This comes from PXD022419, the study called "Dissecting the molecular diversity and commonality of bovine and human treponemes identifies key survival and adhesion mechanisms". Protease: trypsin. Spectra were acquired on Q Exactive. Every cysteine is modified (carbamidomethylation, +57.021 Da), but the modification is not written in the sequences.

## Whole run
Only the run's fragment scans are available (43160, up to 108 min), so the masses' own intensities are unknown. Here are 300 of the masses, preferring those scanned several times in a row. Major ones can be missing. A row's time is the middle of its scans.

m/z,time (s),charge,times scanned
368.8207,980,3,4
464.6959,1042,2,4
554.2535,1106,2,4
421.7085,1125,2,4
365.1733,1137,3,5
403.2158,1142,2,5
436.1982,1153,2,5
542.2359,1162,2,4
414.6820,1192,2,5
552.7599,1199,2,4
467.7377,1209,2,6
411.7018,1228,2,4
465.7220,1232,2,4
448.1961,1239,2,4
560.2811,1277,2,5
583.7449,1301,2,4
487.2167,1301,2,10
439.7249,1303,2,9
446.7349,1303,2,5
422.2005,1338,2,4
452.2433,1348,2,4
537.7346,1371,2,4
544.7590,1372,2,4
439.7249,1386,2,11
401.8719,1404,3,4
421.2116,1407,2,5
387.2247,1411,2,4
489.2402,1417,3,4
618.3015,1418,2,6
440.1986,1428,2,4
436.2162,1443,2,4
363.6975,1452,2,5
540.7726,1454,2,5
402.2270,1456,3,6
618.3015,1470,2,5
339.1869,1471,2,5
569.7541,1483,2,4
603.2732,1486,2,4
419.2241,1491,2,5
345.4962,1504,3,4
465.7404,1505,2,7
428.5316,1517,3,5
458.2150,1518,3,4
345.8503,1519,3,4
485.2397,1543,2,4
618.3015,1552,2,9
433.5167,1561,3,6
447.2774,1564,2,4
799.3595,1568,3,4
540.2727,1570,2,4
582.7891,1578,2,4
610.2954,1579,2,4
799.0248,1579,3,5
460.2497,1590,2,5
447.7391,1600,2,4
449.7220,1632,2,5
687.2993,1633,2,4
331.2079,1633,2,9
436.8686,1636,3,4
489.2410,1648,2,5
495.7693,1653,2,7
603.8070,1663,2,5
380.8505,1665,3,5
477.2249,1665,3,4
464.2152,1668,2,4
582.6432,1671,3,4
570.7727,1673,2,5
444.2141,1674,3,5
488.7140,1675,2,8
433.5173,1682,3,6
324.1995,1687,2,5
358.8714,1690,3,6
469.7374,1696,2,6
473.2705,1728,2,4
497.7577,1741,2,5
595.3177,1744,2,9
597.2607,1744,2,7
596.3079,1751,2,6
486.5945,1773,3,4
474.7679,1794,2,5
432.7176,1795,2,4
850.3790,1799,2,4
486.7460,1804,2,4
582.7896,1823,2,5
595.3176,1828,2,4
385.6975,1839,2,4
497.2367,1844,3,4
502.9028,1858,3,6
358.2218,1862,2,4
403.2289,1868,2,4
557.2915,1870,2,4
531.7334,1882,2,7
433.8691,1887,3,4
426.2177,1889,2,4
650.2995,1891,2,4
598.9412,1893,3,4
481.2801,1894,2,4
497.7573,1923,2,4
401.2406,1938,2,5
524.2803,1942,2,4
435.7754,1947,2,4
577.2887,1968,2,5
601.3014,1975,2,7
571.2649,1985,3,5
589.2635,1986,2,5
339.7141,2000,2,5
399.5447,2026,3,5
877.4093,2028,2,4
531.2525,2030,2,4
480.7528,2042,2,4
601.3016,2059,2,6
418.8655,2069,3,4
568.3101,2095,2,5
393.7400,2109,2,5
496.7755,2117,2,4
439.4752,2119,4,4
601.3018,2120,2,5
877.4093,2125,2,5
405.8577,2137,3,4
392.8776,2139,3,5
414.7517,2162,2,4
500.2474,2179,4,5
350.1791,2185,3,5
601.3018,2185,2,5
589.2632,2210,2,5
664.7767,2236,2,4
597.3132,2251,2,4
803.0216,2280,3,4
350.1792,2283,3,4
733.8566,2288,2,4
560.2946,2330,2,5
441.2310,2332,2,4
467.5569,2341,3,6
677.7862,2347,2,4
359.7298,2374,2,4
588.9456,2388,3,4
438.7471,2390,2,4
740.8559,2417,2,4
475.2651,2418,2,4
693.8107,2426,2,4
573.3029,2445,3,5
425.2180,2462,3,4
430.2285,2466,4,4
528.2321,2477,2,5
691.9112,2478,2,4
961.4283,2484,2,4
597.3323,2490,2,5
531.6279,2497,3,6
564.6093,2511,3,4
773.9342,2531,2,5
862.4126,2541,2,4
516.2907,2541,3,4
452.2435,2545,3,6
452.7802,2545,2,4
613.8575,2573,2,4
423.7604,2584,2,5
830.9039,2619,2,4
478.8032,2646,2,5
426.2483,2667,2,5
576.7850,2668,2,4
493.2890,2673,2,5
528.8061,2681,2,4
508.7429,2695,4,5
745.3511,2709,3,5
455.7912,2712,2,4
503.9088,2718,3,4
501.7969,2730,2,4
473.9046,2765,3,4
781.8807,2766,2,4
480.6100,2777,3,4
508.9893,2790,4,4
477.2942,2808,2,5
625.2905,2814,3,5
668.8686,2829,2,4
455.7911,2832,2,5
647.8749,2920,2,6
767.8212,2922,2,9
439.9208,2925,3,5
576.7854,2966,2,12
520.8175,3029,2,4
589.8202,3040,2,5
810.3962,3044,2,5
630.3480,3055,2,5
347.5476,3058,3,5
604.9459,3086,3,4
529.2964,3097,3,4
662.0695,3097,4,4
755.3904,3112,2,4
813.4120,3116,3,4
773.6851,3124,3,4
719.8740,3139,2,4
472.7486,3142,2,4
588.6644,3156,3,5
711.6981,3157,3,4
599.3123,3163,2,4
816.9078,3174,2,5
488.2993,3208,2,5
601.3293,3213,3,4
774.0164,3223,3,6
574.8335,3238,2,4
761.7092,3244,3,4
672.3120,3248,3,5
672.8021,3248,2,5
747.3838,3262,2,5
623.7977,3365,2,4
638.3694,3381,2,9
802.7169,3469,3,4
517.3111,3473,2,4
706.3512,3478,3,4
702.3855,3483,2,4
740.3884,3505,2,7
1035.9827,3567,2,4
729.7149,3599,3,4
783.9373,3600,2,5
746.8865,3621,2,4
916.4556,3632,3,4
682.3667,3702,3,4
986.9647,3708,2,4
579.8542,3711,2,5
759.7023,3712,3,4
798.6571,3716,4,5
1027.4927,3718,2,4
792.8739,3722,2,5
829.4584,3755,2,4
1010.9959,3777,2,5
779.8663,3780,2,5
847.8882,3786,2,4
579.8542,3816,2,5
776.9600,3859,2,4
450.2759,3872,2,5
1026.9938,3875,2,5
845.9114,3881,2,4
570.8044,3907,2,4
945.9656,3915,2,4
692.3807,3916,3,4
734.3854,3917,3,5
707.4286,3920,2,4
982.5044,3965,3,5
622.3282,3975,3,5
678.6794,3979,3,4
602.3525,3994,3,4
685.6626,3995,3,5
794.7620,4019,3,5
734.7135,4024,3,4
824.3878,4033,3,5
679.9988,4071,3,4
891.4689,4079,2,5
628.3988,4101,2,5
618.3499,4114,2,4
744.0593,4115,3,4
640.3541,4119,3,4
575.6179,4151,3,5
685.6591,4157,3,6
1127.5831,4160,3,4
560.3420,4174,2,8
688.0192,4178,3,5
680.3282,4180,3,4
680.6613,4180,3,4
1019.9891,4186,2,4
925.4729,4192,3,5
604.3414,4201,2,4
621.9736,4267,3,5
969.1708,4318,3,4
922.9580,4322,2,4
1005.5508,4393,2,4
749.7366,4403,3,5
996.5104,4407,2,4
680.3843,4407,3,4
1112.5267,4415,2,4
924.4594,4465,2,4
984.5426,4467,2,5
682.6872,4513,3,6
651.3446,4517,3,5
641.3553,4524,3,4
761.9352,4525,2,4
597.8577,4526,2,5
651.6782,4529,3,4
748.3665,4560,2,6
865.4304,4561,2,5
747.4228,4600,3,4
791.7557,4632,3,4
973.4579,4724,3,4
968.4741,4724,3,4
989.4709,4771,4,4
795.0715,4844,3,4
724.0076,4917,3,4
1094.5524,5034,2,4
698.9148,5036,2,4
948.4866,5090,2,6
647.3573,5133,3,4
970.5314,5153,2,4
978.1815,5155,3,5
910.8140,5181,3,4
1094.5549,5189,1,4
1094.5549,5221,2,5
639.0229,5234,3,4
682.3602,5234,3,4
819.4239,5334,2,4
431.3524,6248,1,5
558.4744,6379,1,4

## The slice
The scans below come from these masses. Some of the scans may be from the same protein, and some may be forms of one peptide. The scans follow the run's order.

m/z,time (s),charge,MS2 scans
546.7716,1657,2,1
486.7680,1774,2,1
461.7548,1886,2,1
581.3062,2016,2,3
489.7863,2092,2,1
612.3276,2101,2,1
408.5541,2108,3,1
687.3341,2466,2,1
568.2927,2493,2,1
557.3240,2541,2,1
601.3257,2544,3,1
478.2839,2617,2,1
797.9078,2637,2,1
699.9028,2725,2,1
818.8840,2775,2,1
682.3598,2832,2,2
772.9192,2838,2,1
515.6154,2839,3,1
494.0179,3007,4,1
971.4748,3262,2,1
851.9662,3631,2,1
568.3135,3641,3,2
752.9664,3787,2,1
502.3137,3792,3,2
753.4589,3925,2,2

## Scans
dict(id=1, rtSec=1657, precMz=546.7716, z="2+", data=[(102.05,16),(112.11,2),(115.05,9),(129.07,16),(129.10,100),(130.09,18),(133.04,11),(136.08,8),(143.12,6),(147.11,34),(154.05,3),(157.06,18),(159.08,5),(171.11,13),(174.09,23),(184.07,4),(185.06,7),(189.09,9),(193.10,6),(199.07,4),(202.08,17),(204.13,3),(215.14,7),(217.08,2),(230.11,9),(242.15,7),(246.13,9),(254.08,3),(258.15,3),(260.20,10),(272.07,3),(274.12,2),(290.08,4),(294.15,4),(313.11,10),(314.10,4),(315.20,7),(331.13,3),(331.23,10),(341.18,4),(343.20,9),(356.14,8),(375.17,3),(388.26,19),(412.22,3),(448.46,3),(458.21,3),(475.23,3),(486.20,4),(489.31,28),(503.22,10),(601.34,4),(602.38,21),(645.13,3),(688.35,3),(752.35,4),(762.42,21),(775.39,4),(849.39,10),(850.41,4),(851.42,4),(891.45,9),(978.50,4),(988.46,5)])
Peptide: NSECLTGAIK (high)
Protein: thymidine phosphorylase (pdp, S6A0K3, Treponema pedis)
Fragment matches: 102.05 imm. E, 129.10 y1-H2O, 130.09 y1-NH3, 133.04 imm. C(cam), 147.11 y1, 174.09 a2, 184.07 b2-H2O, 185.06 b2-NH3, 202.08 b2, 230.11 internal-TGA, 242.15 internal-GAI, 260.20 y2, 313.11 b3-H2O, 314.10 b3-NH3, 331.13 b3, 331.23 y3, 343.20 internal-LTGA, 375.17 internal-CLT, 388.26 y4, 489.31 y5, 602.38 y6, 762.42 y7, 891.45 y8, 978.50 y9

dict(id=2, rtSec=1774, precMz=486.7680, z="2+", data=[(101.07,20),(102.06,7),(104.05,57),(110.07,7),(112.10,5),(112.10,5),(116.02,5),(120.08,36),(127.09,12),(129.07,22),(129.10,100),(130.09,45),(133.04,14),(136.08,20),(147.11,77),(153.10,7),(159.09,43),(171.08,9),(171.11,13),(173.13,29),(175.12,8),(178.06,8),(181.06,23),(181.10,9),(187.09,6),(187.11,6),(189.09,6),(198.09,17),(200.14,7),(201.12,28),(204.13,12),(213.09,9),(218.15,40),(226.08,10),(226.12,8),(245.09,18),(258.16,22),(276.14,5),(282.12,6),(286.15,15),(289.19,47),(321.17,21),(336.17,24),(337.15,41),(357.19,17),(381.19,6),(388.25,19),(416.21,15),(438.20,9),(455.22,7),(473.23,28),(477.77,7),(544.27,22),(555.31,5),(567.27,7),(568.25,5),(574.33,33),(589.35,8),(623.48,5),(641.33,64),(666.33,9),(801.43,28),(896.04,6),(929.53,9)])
Peptide: QNGVWVAAK (high)
Protein: FecR protein domain-containing protein (TPE_2136, S5ZW88, Treponema pedis)
Fragment matches: 101.07 a1, 129.10 y1-H2O, 130.09 y1-NH3, 147.11 y1, 159.09 imm. W, 200.14 y2-H2O, 201.12 y2-NH3, 218.15 y2, 226.08 b2-NH3, 282.12 b3-H2O, 289.19 y3, 357.19 internal-WVA, 381.19 b4-H2O, 388.25 y4, 477.77 precursor-H2O²⁺, 567.27 b5-H2O, 568.25 b5-NH3, 574.33 y5, 666.33 b6-H2O

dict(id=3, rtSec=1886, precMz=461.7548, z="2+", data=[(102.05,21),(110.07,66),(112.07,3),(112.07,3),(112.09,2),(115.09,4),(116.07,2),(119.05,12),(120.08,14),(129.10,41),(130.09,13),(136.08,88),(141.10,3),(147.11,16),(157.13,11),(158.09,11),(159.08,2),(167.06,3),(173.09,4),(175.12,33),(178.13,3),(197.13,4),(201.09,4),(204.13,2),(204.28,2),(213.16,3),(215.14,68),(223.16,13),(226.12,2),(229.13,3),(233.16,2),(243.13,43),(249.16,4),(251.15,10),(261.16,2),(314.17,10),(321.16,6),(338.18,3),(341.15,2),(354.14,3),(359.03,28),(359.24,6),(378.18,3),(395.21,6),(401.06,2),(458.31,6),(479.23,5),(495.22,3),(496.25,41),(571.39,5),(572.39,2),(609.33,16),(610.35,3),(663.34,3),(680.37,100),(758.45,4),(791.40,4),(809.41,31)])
Peptide: LEAITGYR (high)
Protein: thymidine phosphorylase (pdp, S6A0K3, Treponema pedis)
Fragment matches: 102.05 imm. E, 112.09 imm. R-NH3, 136.08 imm. Y, 158.09 y1-NH3, 159.08 internal-TG, 173.09 internal-EA-CO, 175.12 y1, 201.09 internal-EA, 215.14 a2, 243.13 b2, 314.17 b3, 321.16 y2-NH3, 338.18 y2, 378.18 y3-NH3, 395.21 y3, 479.23 y4-NH3, 496.25 y4, 609.33 y5, 663.34 y6-NH3, 680.37 y6, 791.40 y7-H2O, 809.41 y7
Probably co-isolated: HLEDKGEIVIAR/3 at m/z 460.59, with 251.15 b2, 359.24 y3, 458.31 y4, 495.22 b4, 571.39 y5

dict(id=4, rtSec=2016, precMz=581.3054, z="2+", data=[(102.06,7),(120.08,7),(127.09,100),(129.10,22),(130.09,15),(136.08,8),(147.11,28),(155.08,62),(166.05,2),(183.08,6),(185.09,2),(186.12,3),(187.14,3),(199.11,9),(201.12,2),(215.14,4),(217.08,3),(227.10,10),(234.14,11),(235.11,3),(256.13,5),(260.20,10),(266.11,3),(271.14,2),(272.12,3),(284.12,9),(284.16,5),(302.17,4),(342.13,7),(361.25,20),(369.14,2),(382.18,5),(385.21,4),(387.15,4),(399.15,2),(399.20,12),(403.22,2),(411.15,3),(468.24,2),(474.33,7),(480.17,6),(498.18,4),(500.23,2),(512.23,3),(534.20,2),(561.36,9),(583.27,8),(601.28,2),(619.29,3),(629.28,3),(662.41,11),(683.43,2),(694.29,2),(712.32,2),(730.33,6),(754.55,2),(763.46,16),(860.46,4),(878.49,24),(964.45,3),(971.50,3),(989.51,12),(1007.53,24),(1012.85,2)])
Peptide: GPEDTTSLTLK (high)
Protein: thymidine phosphorylase (pdp, S6A0K3, Treponema pedis)
Fragment matches: 102.06 imm. E, 127.09 a2, 129.10 y1-H2O, 130.09 y1-NH3, 147.11 y1, 155.08 b2, 187.14 internal-LT-CO, 199.11 internal-PE-CO, 201.12 internal-SL, 215.14 internal-LT, 217.08 internal-DT, 227.10 internal-PE, 256.13 a3, 260.20 y2, 266.11 b3-H2O, 284.12 b3, 284.16 internal-TSL-H2O, 302.17 internal-TSL, 342.13 internal-PED, 361.25 y3, 399.15 b4, 403.22 internal-TTSL, 474.33 y4, 561.36 y5, 662.41 y6, 763.46 y7, 860.46 y8-H2O, 878.49 y8, 989.51 y9-H2O, 1007.53 y9

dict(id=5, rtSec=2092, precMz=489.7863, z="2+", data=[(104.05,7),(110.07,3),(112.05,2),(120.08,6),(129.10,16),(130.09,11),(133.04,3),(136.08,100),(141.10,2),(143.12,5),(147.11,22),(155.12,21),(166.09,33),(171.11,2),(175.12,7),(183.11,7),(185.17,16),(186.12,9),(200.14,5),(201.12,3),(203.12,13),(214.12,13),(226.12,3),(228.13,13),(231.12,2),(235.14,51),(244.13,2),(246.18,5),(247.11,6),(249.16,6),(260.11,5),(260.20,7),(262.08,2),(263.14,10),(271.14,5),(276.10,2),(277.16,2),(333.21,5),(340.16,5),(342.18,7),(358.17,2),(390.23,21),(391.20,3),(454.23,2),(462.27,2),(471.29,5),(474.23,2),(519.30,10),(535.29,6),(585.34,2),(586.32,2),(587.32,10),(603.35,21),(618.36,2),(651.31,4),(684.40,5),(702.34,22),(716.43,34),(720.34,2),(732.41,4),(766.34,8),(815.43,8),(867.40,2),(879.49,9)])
Peptide: VYLNVGSVK (high)
Protein: FecR protein domain-containing protein (TPE_2136, S5ZW88, Treponema pedis)
Fragment matches: 129.10 y1-H2O, 130.09 y1-NH3, 136.08 imm. Y, 147.11 y1, 186.12 internal-NV-CO, 200.14 internal-LN-CO, 214.12 internal-NV, 226.12 internal-VGS-H2O, 228.13 internal-LN, 235.14 a2, 244.13 internal-VGS, 246.18 y2, 249.16 internal-YL-CO, 263.14 b2, 271.14 internal-NVG, 277.16 internal-YL, 333.21 y3, 358.17 internal-NVGS, 390.23 y4, 391.20 internal-YLN, 471.29 y5-H2O, 585.34 y6-H2O, 586.32 y6-NH3, 603.35 y6, 716.43 y7, 815.43 b8-NH3, 879.49 y8
Probably co-isolated: VM[+15.9949]NVGAMIK/2 at m/z 489.76, with 247.11 b2, 260.20 y2, 462.27 y4, 519.30 y5, 618.36 y6, 732.41 y7

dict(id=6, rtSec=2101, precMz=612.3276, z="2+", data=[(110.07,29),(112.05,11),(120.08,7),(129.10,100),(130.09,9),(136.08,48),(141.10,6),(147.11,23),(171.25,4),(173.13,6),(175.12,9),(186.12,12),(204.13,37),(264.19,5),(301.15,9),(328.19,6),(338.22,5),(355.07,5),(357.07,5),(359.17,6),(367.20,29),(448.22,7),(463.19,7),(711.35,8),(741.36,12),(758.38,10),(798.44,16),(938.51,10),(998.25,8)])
Peptide: KGDVIMNVYGK (high)
Protein: thymidine phosphorylase (pdp, S6A0K3, Treponema pedis)
Fragment matches: 129.10 y1-H2O, 130.09 y1-NH3, 136.08 imm. Y, 147.11 y1, 186.12 b2, 204.13 y2, 301.15 b3, 328.19 internal-DVI, 359.17 internal-IMN, 367.20 y3, 711.35 y6, 741.36 b7-NH3, 758.38 b7

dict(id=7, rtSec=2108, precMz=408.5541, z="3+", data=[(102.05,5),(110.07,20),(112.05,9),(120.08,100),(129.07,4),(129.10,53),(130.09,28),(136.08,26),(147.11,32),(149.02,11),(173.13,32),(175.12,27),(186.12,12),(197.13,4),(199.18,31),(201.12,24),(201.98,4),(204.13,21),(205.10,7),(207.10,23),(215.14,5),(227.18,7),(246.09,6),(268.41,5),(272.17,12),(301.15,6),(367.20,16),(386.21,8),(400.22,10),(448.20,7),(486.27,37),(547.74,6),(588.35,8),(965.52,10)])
Same neutral mass as scan 6, in a different charge state and at about the same time. Shared peaks include scan 6's b2, b3, y1, y2 and y3.
Peptide: KGDVIMNVYGK (high)
Protein: thymidine phosphorylase (pdp, S6A0K3, Treponema pedis)
Fragment matches: 129.10 y1-H2O, 130.09 y1-NH3, 136.08 imm. Y, 147.11 y1, 186.12 b2, 204.13 y2, 301.15 b3, 367.20 y3, 400.22 b4

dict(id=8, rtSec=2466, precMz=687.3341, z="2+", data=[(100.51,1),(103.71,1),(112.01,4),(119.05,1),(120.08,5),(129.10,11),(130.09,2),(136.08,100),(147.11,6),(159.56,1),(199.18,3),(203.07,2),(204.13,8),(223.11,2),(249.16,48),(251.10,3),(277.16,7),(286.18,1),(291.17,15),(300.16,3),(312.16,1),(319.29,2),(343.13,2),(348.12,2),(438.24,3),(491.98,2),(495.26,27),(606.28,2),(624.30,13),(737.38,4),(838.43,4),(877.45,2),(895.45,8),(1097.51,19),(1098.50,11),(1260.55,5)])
Peptide: IYSDGTLEGFSGK (high)
Protein: FecR protein domain-containing protein (TPE_2136, S5ZW88, Treponema pedis)
Fragment matches: 120.08 imm. F, 129.10 y1-H2O, 130.09 y1-NH3, 136.08 imm. Y, 147.11 y1, 203.07 internal-SD, 204.13 y2, 223.11 internal-YS-CO, 249.16 a2, 251.10 internal-YS, 277.16 b2, 291.17 y3, 300.16 internal-LEG, 438.24 y4, 495.26 y5, 606.28 y6-H2O, 624.30 y6, 737.38 y7, 838.43 y8, 877.45 y9-H2O, 895.45 y9, 1097.51 y11, 1260.55 y12

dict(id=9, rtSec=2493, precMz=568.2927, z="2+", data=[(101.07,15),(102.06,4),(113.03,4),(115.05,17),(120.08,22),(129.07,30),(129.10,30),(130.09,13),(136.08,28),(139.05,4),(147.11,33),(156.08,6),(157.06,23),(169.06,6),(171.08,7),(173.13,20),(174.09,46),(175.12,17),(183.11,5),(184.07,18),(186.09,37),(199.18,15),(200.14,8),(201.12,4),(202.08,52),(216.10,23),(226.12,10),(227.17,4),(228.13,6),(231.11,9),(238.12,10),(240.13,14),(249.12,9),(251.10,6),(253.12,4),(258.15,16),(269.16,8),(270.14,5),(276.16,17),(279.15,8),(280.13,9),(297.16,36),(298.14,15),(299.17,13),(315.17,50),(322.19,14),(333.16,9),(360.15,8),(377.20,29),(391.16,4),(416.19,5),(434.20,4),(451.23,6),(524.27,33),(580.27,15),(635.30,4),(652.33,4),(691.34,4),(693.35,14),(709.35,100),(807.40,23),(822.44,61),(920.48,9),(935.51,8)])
Peptide: TNLNIEEFR (fairly high)
Protein: thymidine phosphorylase (pdp, S6A0K3, Treponema pedis)
Fragment matches: 102.06 imm. E, 120.08 imm. F, 175.12 y1, 216.10 b2, 322.19 y2, 434.20 y3-NH3, 451.23 y3, 580.27 y4, 693.35 y5, 807.40 y6, 920.48 y7
Probably co-isolated: NSLIGQFTEK/2 at m/z 568.80, with 147.11 y1, 202.08 b2, 276.16 y2, 315.17 b3, 377.20 y3, 524.27 y4, 652.33 y5, 709.35 y6, 822.44 y7

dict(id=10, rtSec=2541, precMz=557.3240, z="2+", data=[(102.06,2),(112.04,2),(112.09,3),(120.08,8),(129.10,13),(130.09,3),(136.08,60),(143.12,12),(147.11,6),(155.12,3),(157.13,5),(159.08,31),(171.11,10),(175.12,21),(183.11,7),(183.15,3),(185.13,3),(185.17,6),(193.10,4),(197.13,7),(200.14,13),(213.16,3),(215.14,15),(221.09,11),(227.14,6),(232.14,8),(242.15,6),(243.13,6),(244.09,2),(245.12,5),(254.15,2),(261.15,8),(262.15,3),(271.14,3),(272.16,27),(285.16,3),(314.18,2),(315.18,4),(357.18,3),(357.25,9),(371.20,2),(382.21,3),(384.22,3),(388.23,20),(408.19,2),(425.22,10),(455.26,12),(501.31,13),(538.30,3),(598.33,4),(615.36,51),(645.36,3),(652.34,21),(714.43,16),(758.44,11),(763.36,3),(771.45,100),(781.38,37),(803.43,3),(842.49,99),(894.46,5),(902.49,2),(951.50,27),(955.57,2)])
Peptide: TGLAGVNLGVGR (high)
Protein: thymidine phosphorylase (pdp, S6A0K3, Treponema pedis)
Fragment matches: 112.09 imm. R-NH3, 143.12 internal-GL-CO, 157.13 internal-LA-CO, 159.08 b2, 171.11 internal-GL, 175.12 y1, 185.13 internal-LA, 232.14 y2, 242.15 internal-GLA, 254.15 b3-H2O, 271.14 internal-GVN, 272.16 b3, 285.16 internal-NLG, 314.18 y3-NH3, 371.20 y4-NH3, 382.21 b5-H2O, 384.22 internal-GVNL, 388.23 y4, 501.31 y5, 598.33 y6-NH3, 615.36 y6, 714.43 y7, 771.45 y8, 842.49 y9, 955.57 y10
Probably co-isolated: YGIENLYSR/2 at m/z 557.78, with 221.09 b2, 262.15 y2, 425.22 y3, 538.30 y4, 652.34 y5, 781.38 y6

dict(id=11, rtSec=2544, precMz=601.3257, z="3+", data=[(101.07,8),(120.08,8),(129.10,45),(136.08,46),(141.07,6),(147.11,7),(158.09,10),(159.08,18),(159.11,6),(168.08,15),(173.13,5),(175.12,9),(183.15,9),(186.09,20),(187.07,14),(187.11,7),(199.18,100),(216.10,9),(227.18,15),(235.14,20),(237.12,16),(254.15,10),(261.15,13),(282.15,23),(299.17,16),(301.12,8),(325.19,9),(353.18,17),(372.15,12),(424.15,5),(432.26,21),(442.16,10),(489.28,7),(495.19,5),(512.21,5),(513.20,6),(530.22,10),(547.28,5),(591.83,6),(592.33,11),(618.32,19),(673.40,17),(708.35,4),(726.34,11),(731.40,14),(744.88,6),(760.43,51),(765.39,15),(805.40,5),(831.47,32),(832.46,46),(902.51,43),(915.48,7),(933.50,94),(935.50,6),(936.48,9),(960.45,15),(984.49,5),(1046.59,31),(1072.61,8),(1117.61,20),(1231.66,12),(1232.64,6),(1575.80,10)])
Peptide: IISAGENAITTLADREK (high)
Protein: FecR protein domain-containing protein (TPE_2136, S5ZW88, Treponema pedis)
Fragment matches: 129.10 y1-H2O, 147.11 y1, 199.18 a2, 216.10 internal-SAG, 227.18 b2, 299.17 internal-NAI, 301.12 internal-GEN, 372.15 internal-AGEN, 432.26 y3, 547.28 y4, 618.32 y5, 731.40 y6, 744.88 y14²⁺, 832.46 y7, 915.48 y8-H2O, 933.50 y8, 1046.59 y9, 1117.61 y10, 1231.66 y11, 1575.80 y15

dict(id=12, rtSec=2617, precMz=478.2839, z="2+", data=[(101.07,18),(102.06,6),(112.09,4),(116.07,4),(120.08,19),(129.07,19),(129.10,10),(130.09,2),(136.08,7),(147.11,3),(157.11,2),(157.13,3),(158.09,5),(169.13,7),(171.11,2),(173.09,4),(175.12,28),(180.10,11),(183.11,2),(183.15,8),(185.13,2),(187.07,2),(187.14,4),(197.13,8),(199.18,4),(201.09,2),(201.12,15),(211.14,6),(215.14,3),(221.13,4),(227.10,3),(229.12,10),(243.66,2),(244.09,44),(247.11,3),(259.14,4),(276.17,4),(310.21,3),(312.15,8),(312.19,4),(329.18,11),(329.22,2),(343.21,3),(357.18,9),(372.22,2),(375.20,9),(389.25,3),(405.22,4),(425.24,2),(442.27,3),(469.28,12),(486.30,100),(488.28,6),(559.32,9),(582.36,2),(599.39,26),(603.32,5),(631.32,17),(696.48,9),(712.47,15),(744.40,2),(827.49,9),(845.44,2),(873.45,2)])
Peptide: GADLLPLTR (high)
Protein: thymidine phosphorylase (pdp, S6A0K3, Treponema pedis)
Fragment matches: 101.07 a2, 112.09 imm. R-NH3, 129.07 b2, 157.11 y1-H2O, 158.09 y1-NH3, 175.12 y1, 183.15 internal-LP-CO, 187.07 internal-AD, 187.14 internal-LT-CO, 197.13 internal-LT-H2O, 201.12 internal-DL-CO, 211.14 internal-LP, 215.14 internal-LT, 229.12 internal-DL, 243.66 y4²⁺, 244.09 b3, 259.14 y2-NH3, 276.17 y2, 312.19 internal-PLT, 329.18 a4, 357.18 b4, 372.22 y3-NH3, 389.25 y3, 469.28 precursor-H2O²⁺, 486.30 y4, 582.36 y5-NH3, 599.39 y5, 712.47 y6, 827.49 y7
Probably co-isolated: TFRPEIEALAER/3 at m/z 477.93, with 375.20 y3, 405.22 b3, 488.28 y4, 559.32 y5, 631.32 b5, 873.45 b7

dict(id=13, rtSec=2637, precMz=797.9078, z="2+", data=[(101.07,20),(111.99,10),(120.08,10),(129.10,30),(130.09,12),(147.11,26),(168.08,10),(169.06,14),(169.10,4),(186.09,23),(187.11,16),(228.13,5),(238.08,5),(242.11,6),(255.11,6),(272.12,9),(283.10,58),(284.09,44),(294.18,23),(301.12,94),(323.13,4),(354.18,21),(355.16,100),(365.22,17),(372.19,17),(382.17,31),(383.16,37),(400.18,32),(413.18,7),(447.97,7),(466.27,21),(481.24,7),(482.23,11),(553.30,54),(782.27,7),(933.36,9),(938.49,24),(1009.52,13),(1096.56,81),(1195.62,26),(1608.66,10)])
Peptide: QGDVVSAGNTISTAFK (high)
Protein: FecR protein domain-containing protein (TPE_2136, S5ZW88, Treponema pedis)
Fragment matches: 101.07 a1, 120.08 imm. F, 129.10 y1-H2O, 130.09 y1-NH3, 147.11 y1, 168.08 b2-H2O, 169.06 b2-NH3, 169.10 internal-VS-H2O, 186.09 b2, 187.11 internal-VS, 272.12 internal-GDV, 283.10 b3-H2O, 284.09 b3-NH3, 294.18 y2, 301.12 b3, 365.22 y3, 372.19 a4, 382.17 b4-H2O, 383.16 b4-NH3, 400.18 b4, 466.27 y4, 481.24 b5-H2O, 482.23 b5-NH3, 553.30 y5, 938.49 y9, 1009.52 y10, 1096.56 y11

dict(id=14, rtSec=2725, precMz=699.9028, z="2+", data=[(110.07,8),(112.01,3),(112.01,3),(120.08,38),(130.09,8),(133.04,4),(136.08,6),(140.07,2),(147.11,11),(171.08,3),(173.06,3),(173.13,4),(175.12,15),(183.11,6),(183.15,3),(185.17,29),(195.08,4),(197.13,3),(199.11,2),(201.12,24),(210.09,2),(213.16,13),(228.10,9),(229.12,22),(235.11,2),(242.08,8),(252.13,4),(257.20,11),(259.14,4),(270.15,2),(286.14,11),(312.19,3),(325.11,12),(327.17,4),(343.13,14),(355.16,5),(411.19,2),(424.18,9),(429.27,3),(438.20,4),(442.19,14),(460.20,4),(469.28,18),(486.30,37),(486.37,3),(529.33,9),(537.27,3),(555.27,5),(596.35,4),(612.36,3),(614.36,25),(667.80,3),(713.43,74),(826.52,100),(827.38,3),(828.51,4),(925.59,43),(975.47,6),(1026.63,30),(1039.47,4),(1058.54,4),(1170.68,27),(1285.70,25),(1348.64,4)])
Peptide: IDGSTVIVQPLTR (high)
Protein: FecR protein domain-containing protein (TPE_2136, S5ZW88, Treponema pedis)
Fragment matches: 173.06 internal-DG, 175.12 y1, 185.17 internal-VI-CO, 201.12 a2, 213.16 internal-VI, 229.12 b2, 259.14 y2-NH3, 286.14 b3, 312.19 internal-PLT, 355.16 b4-H2O, 469.28 y4-NH3, 486.30 y4, 596.35 y5-H2O, 614.36 y5, 713.43 y6, 826.52 y7, 925.59 y8, 1026.63 y9, 1170.68 y11

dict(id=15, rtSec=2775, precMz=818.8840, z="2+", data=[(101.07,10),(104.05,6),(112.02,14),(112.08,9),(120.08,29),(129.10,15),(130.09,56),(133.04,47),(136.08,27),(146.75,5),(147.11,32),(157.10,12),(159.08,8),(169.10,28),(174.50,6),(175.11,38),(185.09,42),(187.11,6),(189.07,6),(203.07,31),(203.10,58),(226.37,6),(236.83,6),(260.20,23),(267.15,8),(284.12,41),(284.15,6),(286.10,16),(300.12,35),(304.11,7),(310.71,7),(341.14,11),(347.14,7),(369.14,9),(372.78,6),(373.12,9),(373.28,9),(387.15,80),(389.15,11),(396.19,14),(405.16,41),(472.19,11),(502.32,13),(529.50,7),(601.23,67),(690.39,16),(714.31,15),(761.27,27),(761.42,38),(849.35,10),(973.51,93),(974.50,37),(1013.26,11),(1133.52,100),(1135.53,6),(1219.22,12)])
Peptide: TTDSVCPDAGMEILK (high)
Protein: thymidine phosphorylase (pdp, S6A0K3, Treponema pedis)
Fragment matches: 104.05 imm. M, 129.10 y1-H2O, 130.09 y1-NH3, 133.04 imm. C(cam), 147.11 y1, 169.10 internal-SV-H2O, 175.11 a2, 185.09 b2-H2O, 187.11 internal-SV, 189.07 internal-GM, 203.07 internal-DS, 203.10 b2, 260.20 y2, 284.12 internal-PDA, 286.10 internal-TDS-H2O, 300.12 b3-H2O, 304.11 internal-TDS, 341.14 internal-PDAG, 373.12 internal-CPD, 373.28 y3, 387.15 b4-H2O, 389.15 internal-AGME, 405.16 b4, 472.19 internal-VCPD, 502.32 y4, 601.23 internal-PDAGME, 690.39 y6, 761.42 y7, 973.51 y9, 1133.52 y10

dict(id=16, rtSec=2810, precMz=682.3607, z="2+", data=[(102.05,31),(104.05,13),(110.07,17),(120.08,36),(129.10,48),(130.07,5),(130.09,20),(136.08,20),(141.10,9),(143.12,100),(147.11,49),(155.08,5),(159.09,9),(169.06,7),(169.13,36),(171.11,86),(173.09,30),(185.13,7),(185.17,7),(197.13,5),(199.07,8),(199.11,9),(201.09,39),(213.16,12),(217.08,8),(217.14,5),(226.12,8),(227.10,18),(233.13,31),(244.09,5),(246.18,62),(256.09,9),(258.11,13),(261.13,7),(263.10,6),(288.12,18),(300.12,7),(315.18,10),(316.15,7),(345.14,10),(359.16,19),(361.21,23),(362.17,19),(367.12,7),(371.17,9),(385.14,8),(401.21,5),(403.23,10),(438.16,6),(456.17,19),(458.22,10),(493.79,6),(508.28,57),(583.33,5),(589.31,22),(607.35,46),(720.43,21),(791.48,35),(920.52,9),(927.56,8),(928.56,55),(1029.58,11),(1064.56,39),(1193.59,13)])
Peptide: VAEGSEALVFDVK (high)
Protein: thymidine phosphorylase (pdp, S6A0K3, Treponema pedis)
Fragment matches: 102.05 imm. E, 120.08 imm. F, 129.10 y1-H2O, 130.09 y1-NH3, 143.12 a2, 147.11 y1, 171.11 b2, 173.09 internal-AE-CO, 185.13 internal-AL, 185.17 internal-LV-CO, 199.07 internal-SE-H2O, 201.09 internal-AE, 213.16 internal-LV, 217.08 internal-SE, 246.18 y2, 258.11 internal-AEG, 263.10 internal-FD, 288.12 internal-SEA, 345.14 internal-AEGS, 361.21 y3, 362.17 internal-VFD, 401.21 internal-SEAL, 508.28 y4, 607.35 y5, 720.43 y6, 791.48 y7, 920.52 y8, 1064.56 y10, 1193.59 y11

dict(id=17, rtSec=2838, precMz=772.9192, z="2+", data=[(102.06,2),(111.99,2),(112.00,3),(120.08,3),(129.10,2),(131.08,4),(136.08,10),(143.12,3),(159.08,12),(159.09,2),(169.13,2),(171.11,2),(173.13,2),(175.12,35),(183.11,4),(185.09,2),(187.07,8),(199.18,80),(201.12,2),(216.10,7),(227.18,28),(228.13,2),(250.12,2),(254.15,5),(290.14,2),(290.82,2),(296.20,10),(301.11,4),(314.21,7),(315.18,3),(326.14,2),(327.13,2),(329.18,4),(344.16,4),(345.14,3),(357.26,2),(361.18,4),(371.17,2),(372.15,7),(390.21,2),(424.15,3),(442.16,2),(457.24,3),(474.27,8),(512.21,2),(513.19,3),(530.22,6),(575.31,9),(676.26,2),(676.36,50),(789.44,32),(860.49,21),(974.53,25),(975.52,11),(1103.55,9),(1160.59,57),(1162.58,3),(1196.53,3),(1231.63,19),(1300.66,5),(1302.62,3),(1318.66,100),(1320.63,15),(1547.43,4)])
Against scan 11, the neutral mass is about 257.13 Da lighter. The peaks in common include scan 11's b2. Moved by the same mass: scan 11's y3 to 175.12 (y1 here), y4 to 290.14 (y2 here), y5 to 361.18 (y3 here), y6 to 474.27 (y4 here), y7 to 575.31 (y5 here).
Peptide: IISAGENAITTLADR (high)
Protein: FecR protein domain-containing protein (TPE_2136, S5ZW88, Treponema pedis)
Fragment matches: 102.06 imm. E, 131.08 internal-SA-CO, 159.08 internal-SA, 173.13 internal-IS-CO, 175.12 y1, 183.11 internal-IS-H2O, 187.07 internal-GE, 199.18 a2, 201.12 internal-IS, 216.10 internal-SAG, 227.18 b2, 290.14 y2, 296.20 b3-H2O, 301.11 internal-GEN, 314.21 b3, 329.18 internal-ISAG, 344.16 y3-NH3, 345.14 internal-SAGE, 361.18 y3, 372.15 internal-AGEN, 457.24 y4-NH3, 474.27 y4, 575.31 y5, 676.36 y6, 789.44 y7, 860.49 y8, 974.53 y9, 1103.55 y10, 1160.59 y11, 1231.63 y12, 1300.66 y13-H2O, 1318.66 y13

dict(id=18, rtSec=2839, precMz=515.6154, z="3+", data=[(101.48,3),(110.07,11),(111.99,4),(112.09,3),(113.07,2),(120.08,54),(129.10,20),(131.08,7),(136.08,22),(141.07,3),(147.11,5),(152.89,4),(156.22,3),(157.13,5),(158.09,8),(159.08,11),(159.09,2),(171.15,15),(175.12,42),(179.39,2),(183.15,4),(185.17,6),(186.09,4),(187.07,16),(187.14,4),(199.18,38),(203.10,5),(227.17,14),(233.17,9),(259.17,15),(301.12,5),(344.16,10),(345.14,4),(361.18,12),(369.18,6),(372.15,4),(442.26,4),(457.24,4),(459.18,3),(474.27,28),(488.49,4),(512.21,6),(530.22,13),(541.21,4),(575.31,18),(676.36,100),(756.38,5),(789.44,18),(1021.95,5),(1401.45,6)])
The same neutral mass as scan 17, at another charge and at about the same time. The peaks in common include scan 17's b2, y1, y3, y4, y5, y6 and y7.
Peptide: IISAGENAITTLADR (high)
Protein: FecR protein domain-containing protein (TPE_2136, S5ZW88, Treponema pedis)
Fragment matches: 112.09 imm. R-NH3, 131.08 internal-SA-CO, 141.07 internal-SA-H2O, 158.09 y1-NH3, 159.08 internal-SA, 175.12 y1, 186.09 internal-NA, 187.07 internal-GE, 199.18 a2, 203.10 internal-TT, 227.17 b2, 301.12 internal-GEN, 344.16 y3-NH3, 345.14 internal-SAGE, 361.18 y3, 372.15 internal-AGEN, 442.26 b5, 457.24 y4-NH3, 474.27 y4, 575.31 y5, 676.36 y6, 756.38 b8, 789.44 y7

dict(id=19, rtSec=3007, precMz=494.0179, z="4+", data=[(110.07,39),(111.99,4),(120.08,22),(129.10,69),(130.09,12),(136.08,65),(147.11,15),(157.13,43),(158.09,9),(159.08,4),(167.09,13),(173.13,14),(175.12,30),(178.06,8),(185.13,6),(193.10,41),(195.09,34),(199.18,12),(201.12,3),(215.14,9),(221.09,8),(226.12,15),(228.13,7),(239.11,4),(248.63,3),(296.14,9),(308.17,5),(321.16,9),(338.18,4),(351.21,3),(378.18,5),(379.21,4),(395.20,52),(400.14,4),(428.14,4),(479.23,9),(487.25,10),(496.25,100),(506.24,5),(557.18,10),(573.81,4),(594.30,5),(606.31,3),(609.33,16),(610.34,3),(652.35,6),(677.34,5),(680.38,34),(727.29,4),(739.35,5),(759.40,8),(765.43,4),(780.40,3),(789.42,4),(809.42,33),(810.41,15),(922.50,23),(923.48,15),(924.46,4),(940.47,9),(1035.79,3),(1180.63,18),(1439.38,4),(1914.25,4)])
Relative to scan 3, this peptide measures about 1050.55 Da heavier. Shared peaks include scan 3's y1, y2, y3, y4, y5, y6 and y7.
Peptide: ALGHTGGTLDKLEAITGYR (high)
Protein: thymidine phosphorylase (pdp, S6A0K3, Treponema pedis)
Fragment matches: 110.07 imm. H, 136.08 imm. Y, 157.13 a2, 158.09 y1-NH3, 159.08 internal-TG, 167.09 internal-GH-CO, 175.12 y1, 185.13 b2, 193.10 internal-GY-CO, 195.09 internal-GH, 215.14 internal-TL, 221.09 internal-GY, 239.11 internal-HT, 248.63 y4²⁺, 296.14 internal-GHT, 308.17 internal-LGH, 321.16 y2-NH3, 338.18 y2, 351.21 a4, 378.18 y3-NH3, 379.21 b4, 395.20 y3, 479.23 y4-NH3, 496.25 y4, 573.81 b12-H2O²⁺, 594.30 b7, 609.33 y5, 677.34 b8-H2O, 680.38 y6, 789.42 y15-NH3²⁺, 809.42 y7, 922.50 y8

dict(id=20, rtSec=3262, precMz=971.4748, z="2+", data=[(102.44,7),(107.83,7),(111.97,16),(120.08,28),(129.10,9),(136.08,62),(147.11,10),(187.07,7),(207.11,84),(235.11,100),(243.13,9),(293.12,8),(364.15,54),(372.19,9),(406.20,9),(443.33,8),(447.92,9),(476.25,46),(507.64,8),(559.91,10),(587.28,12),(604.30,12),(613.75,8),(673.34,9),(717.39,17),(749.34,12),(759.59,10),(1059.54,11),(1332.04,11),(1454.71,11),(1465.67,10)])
Peptide: AYELFMQNVELQGGNTK (fairly high)
Protein: thymidine phosphorylase (pdp, S6A0K3, Treponema pedis)
Fragment matches: 120.08 imm. F, 129.10 y1-H2O, 136.08 imm. Y, 147.11 y1, 207.11 a2, 235.11 b2, 243.13 internal-EL, 293.12 internal-YE, 364.15 b3, 406.20 internal-YEL, 476.25 y5, 587.28 y6-NH3, 604.30 y6, 717.39 y7, 1059.54 y10

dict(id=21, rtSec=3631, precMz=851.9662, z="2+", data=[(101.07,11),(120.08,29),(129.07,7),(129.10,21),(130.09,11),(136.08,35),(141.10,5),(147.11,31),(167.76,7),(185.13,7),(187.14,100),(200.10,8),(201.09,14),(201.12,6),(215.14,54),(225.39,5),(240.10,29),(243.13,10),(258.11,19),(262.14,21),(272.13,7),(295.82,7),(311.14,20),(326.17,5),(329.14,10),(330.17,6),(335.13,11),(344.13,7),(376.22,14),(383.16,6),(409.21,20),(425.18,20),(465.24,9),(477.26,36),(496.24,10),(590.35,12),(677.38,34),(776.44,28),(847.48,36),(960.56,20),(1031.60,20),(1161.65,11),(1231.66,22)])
Peptide: TLEQAEALAVSLTGTAK (high)
Protein: thymidine phosphorylase (pdp, S6A0K3, Treponema pedis)
Fragment matches: 101.07 imm. Q, 129.10 y1-H2O, 130.09 y1-NH3, 147.11 y1, 185.13 internal-AL, 187.14 a2, 200.10 internal-QA, 201.09 internal-AE, 201.12 y2-NH3, 215.14 b2, 240.10 internal-EQ-H2O, 243.13 internal-LE, 258.11 internal-EQ, 272.13 internal-AEA, 326.17 b3-H2O, 329.14 internal-EQA, 376.22 y4, 477.26 y5, 590.35 y6, 677.38 y7, 776.44 y8, 847.48 y9, 960.56 y10, 1031.60 y11, 1231.66 y13

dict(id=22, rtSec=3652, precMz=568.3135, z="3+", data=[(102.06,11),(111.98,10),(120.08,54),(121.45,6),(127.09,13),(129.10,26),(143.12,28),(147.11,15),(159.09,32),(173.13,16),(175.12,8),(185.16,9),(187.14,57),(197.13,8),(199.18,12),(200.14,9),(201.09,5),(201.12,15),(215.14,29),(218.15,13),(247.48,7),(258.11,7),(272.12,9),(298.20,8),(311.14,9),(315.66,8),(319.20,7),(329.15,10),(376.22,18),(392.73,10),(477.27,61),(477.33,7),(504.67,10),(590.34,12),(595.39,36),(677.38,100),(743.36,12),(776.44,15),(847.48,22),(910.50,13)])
Same neutral mass as scan 21, in a different charge state and at about the same time. The peaks in common include scan 21's b2, y1, y4, y5, y7 and y8.
Peptide: TLEQAEALAVSLTGTAK (high)
Protein: thymidine phosphorylase (pdp, S6A0K3, Treponema pedis)
Fragment matches: 102.06 imm. E, 129.10 y1-H2O, 147.11 y1, 187.14 a2, 197.13 b2-H2O, 200.14 y2-H2O, 201.09 internal-AE, 201.12 y2-NH3, 215.14 b2, 218.15 y2, 258.11 internal-EQ, 272.12 internal-AEA, 311.14 internal-EQA-H2O, 319.20 y3, 329.15 internal-EQA, 376.22 y4, 477.27 y5, 677.38 y7, 743.36 b7, 776.44 y8

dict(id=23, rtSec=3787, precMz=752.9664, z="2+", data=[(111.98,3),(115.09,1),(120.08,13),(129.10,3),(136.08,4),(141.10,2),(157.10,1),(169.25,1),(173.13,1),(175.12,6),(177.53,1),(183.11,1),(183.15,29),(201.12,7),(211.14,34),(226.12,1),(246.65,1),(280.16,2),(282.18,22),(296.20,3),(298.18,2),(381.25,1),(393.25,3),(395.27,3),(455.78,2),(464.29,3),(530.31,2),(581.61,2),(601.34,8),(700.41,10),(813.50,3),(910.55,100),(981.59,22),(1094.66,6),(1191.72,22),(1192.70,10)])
Peptide: LSLPLAPIVAANGIR (high)
Protein: thymidine phosphorylase (pdp, S6A0K3, Treponema pedis)
Fragment matches: 173.13 a2, 175.12 y1, 183.11 b2-H2O, 183.15 internal-LP-CO, 201.12 b2, 211.14 internal-LP, 280.16 internal-SLP-H2O, 282.18 internal-PLA, 296.20 b3-H2O, 298.18 internal-SLP, 381.25 internal-APIV, 393.25 b4-H2O, 395.27 internal-LPLA, 455.78 y9²⁺, 530.31 y5, 601.34 y6, 700.41 y7, 813.50 y8, 910.55 y9, 981.59 y10, 1094.66 y11, 1191.72 y12

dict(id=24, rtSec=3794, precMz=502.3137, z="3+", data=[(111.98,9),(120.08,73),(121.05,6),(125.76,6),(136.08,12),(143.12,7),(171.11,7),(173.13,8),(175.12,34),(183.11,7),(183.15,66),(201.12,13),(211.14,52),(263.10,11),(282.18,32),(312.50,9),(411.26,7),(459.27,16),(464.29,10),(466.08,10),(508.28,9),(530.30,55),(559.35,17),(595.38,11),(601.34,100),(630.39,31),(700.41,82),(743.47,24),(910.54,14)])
The same neutral mass as scan 23, at another charge and at about the same time. Shared peaks include scan 23's b2, y1, y5, y6, y7 and y9.
Peptide: LSLPLAPIVAANGIR (high)
Protein: thymidine phosphorylase (pdp, S6A0K3, Treponema pedis)
Fragment matches: 143.12 internal-VA-CO, 171.11 internal-VA, 173.13 a2, 175.12 y1, 183.11 b2-H2O, 183.15 internal-LP-CO, 201.12 b2, 211.14 internal-LP, 282.18 internal-PLA, 411.26 b4, 459.27 y4, 530.30 y5, 595.38 b6, 601.34 y6, 700.41 y7, 910.54 y9

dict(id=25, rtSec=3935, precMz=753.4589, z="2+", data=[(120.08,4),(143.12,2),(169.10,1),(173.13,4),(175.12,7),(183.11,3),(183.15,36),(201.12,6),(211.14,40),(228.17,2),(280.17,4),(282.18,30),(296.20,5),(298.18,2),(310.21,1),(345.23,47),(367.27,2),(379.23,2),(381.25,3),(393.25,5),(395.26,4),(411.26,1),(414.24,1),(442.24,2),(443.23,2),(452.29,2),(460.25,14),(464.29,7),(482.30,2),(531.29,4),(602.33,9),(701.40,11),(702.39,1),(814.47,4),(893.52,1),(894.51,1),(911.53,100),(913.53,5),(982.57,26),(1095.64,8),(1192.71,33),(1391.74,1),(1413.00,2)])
Compared with scan 24, the neutral mass is about 0.98 Da heavier. The peaks in common include scan 24's b2, b4 and y1. Moved by the same mass: scan 24's y4 to 460.25, y5 to 531.29, y6 to 602.33, y7 to 701.40, y9 to 911.53.
Peptide: LSLPLAPIVAAN[+0.9840]GIR (high)
Protein: thymidine phosphorylase (pdp, S6A0K3, Treponema pedis)
Fragment matches: 169.10 internal-AP, 173.13 a2, 175.12 y1, 183.11 b2-H2O, 183.15 internal-LP-CO, 201.12 b2, 211.14 internal-LP, 280.17 internal-SLP-H2O, 282.18 internal-PLA, 296.20 b3-H2O, 298.18 internal-SLP, 310.21 internal-PIV, 345.23 y3, 379.23 internal-PLAP, 381.25 internal-APIV, 393.25 b4-H2O, 395.26 internal-LPLA, 411.26 b4, 442.24 y4-H2O, 443.23 y4-NH3, 452.29 internal-PIVAA, 460.25 y4, 531.29 y5, 602.33 y6, 701.40 y7, 814.47 y8, 894.51 y9-NH3, 911.53 y9, 982.57 y10, 1095.64 y11, 1192.71 y12

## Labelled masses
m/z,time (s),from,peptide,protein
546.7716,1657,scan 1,NSECLTGAIK,pdp
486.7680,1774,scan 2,QNGVWVAAK,FecR protein domain-containing protein (S5ZW88)
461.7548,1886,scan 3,LEAITGYR,pdp
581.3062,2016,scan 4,GPEDTTSLTLK,pdp
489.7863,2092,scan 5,VYLNVGSVK,FecR protein domain-containing protein (S5ZW88)
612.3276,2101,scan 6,KGDVIMNVYGK,pdp
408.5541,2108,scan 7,KGDVIMNVYGK,pdp
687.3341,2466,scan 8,IYSDGTLEGFSGK,FecR protein domain-containing protein (S5ZW88)
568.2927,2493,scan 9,TNLNIEEFR,pdp
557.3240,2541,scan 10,TGLAGVNLGVGR,pdp
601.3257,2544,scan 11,IISAGENAITTLADREK,FecR protein domain-containing protein (S5ZW88)
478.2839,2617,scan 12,GADLLPLTR,pdp
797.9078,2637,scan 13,QGDVVSAGNTISTAFK,FecR protein domain-containing protein (S5ZW88)
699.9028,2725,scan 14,IDGSTVIVQPLTR,FecR protein domain-containing protein (S5ZW88)
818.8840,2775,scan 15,TTDSVCPDAGMEILK,pdp
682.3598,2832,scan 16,VAEGSEALVFDVK,pdp
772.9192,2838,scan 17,IISAGENAITTLADR,FecR protein domain-containing protein (S5ZW88)
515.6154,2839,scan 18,IISAGENAITTLADR,FecR protein domain-containing protein (S5ZW88)
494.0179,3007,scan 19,ALGHTGGTLDKLEAITGYR,pdp
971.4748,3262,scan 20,AYELFMQNVELQGGNTK,pdp
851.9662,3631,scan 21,TLEQAEALAVSLTGTAK,pdp
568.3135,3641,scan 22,TLEQAEALAVSLTGTAK,pdp
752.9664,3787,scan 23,LSLPLAPIVAANGIR,pdp
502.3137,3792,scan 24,LSLPLAPIVAANGIR,pdp
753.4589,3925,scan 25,LSLPLAPIVAAN[+0.9840]GIR,pdp

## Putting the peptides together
- Scans 1, 3, 4, 6, 7, 9, 10, 12, 15, 16, 19, 20, 21, 22, 23, 24 and 25: 13 peptides of thymidine phosphorylase (pdp, S6A0K3, Treponema pedis). These scans cover residues 15-23, 96-110, 118-145, 194-206, 215-231, 269-279, 310-326, 359-370, 373-387 and 395-415 of its 441 residues.
- Scans 2, 5, 8, 11, 13, 14, 17 and 18: 7 peptides of FecR protein domain-containing protein (TPE_2136, S5ZW88, Treponema pedis). These scans cover residues 36-60, 67-79, 96-104, 135-147 and 182-198 of its 230 residues.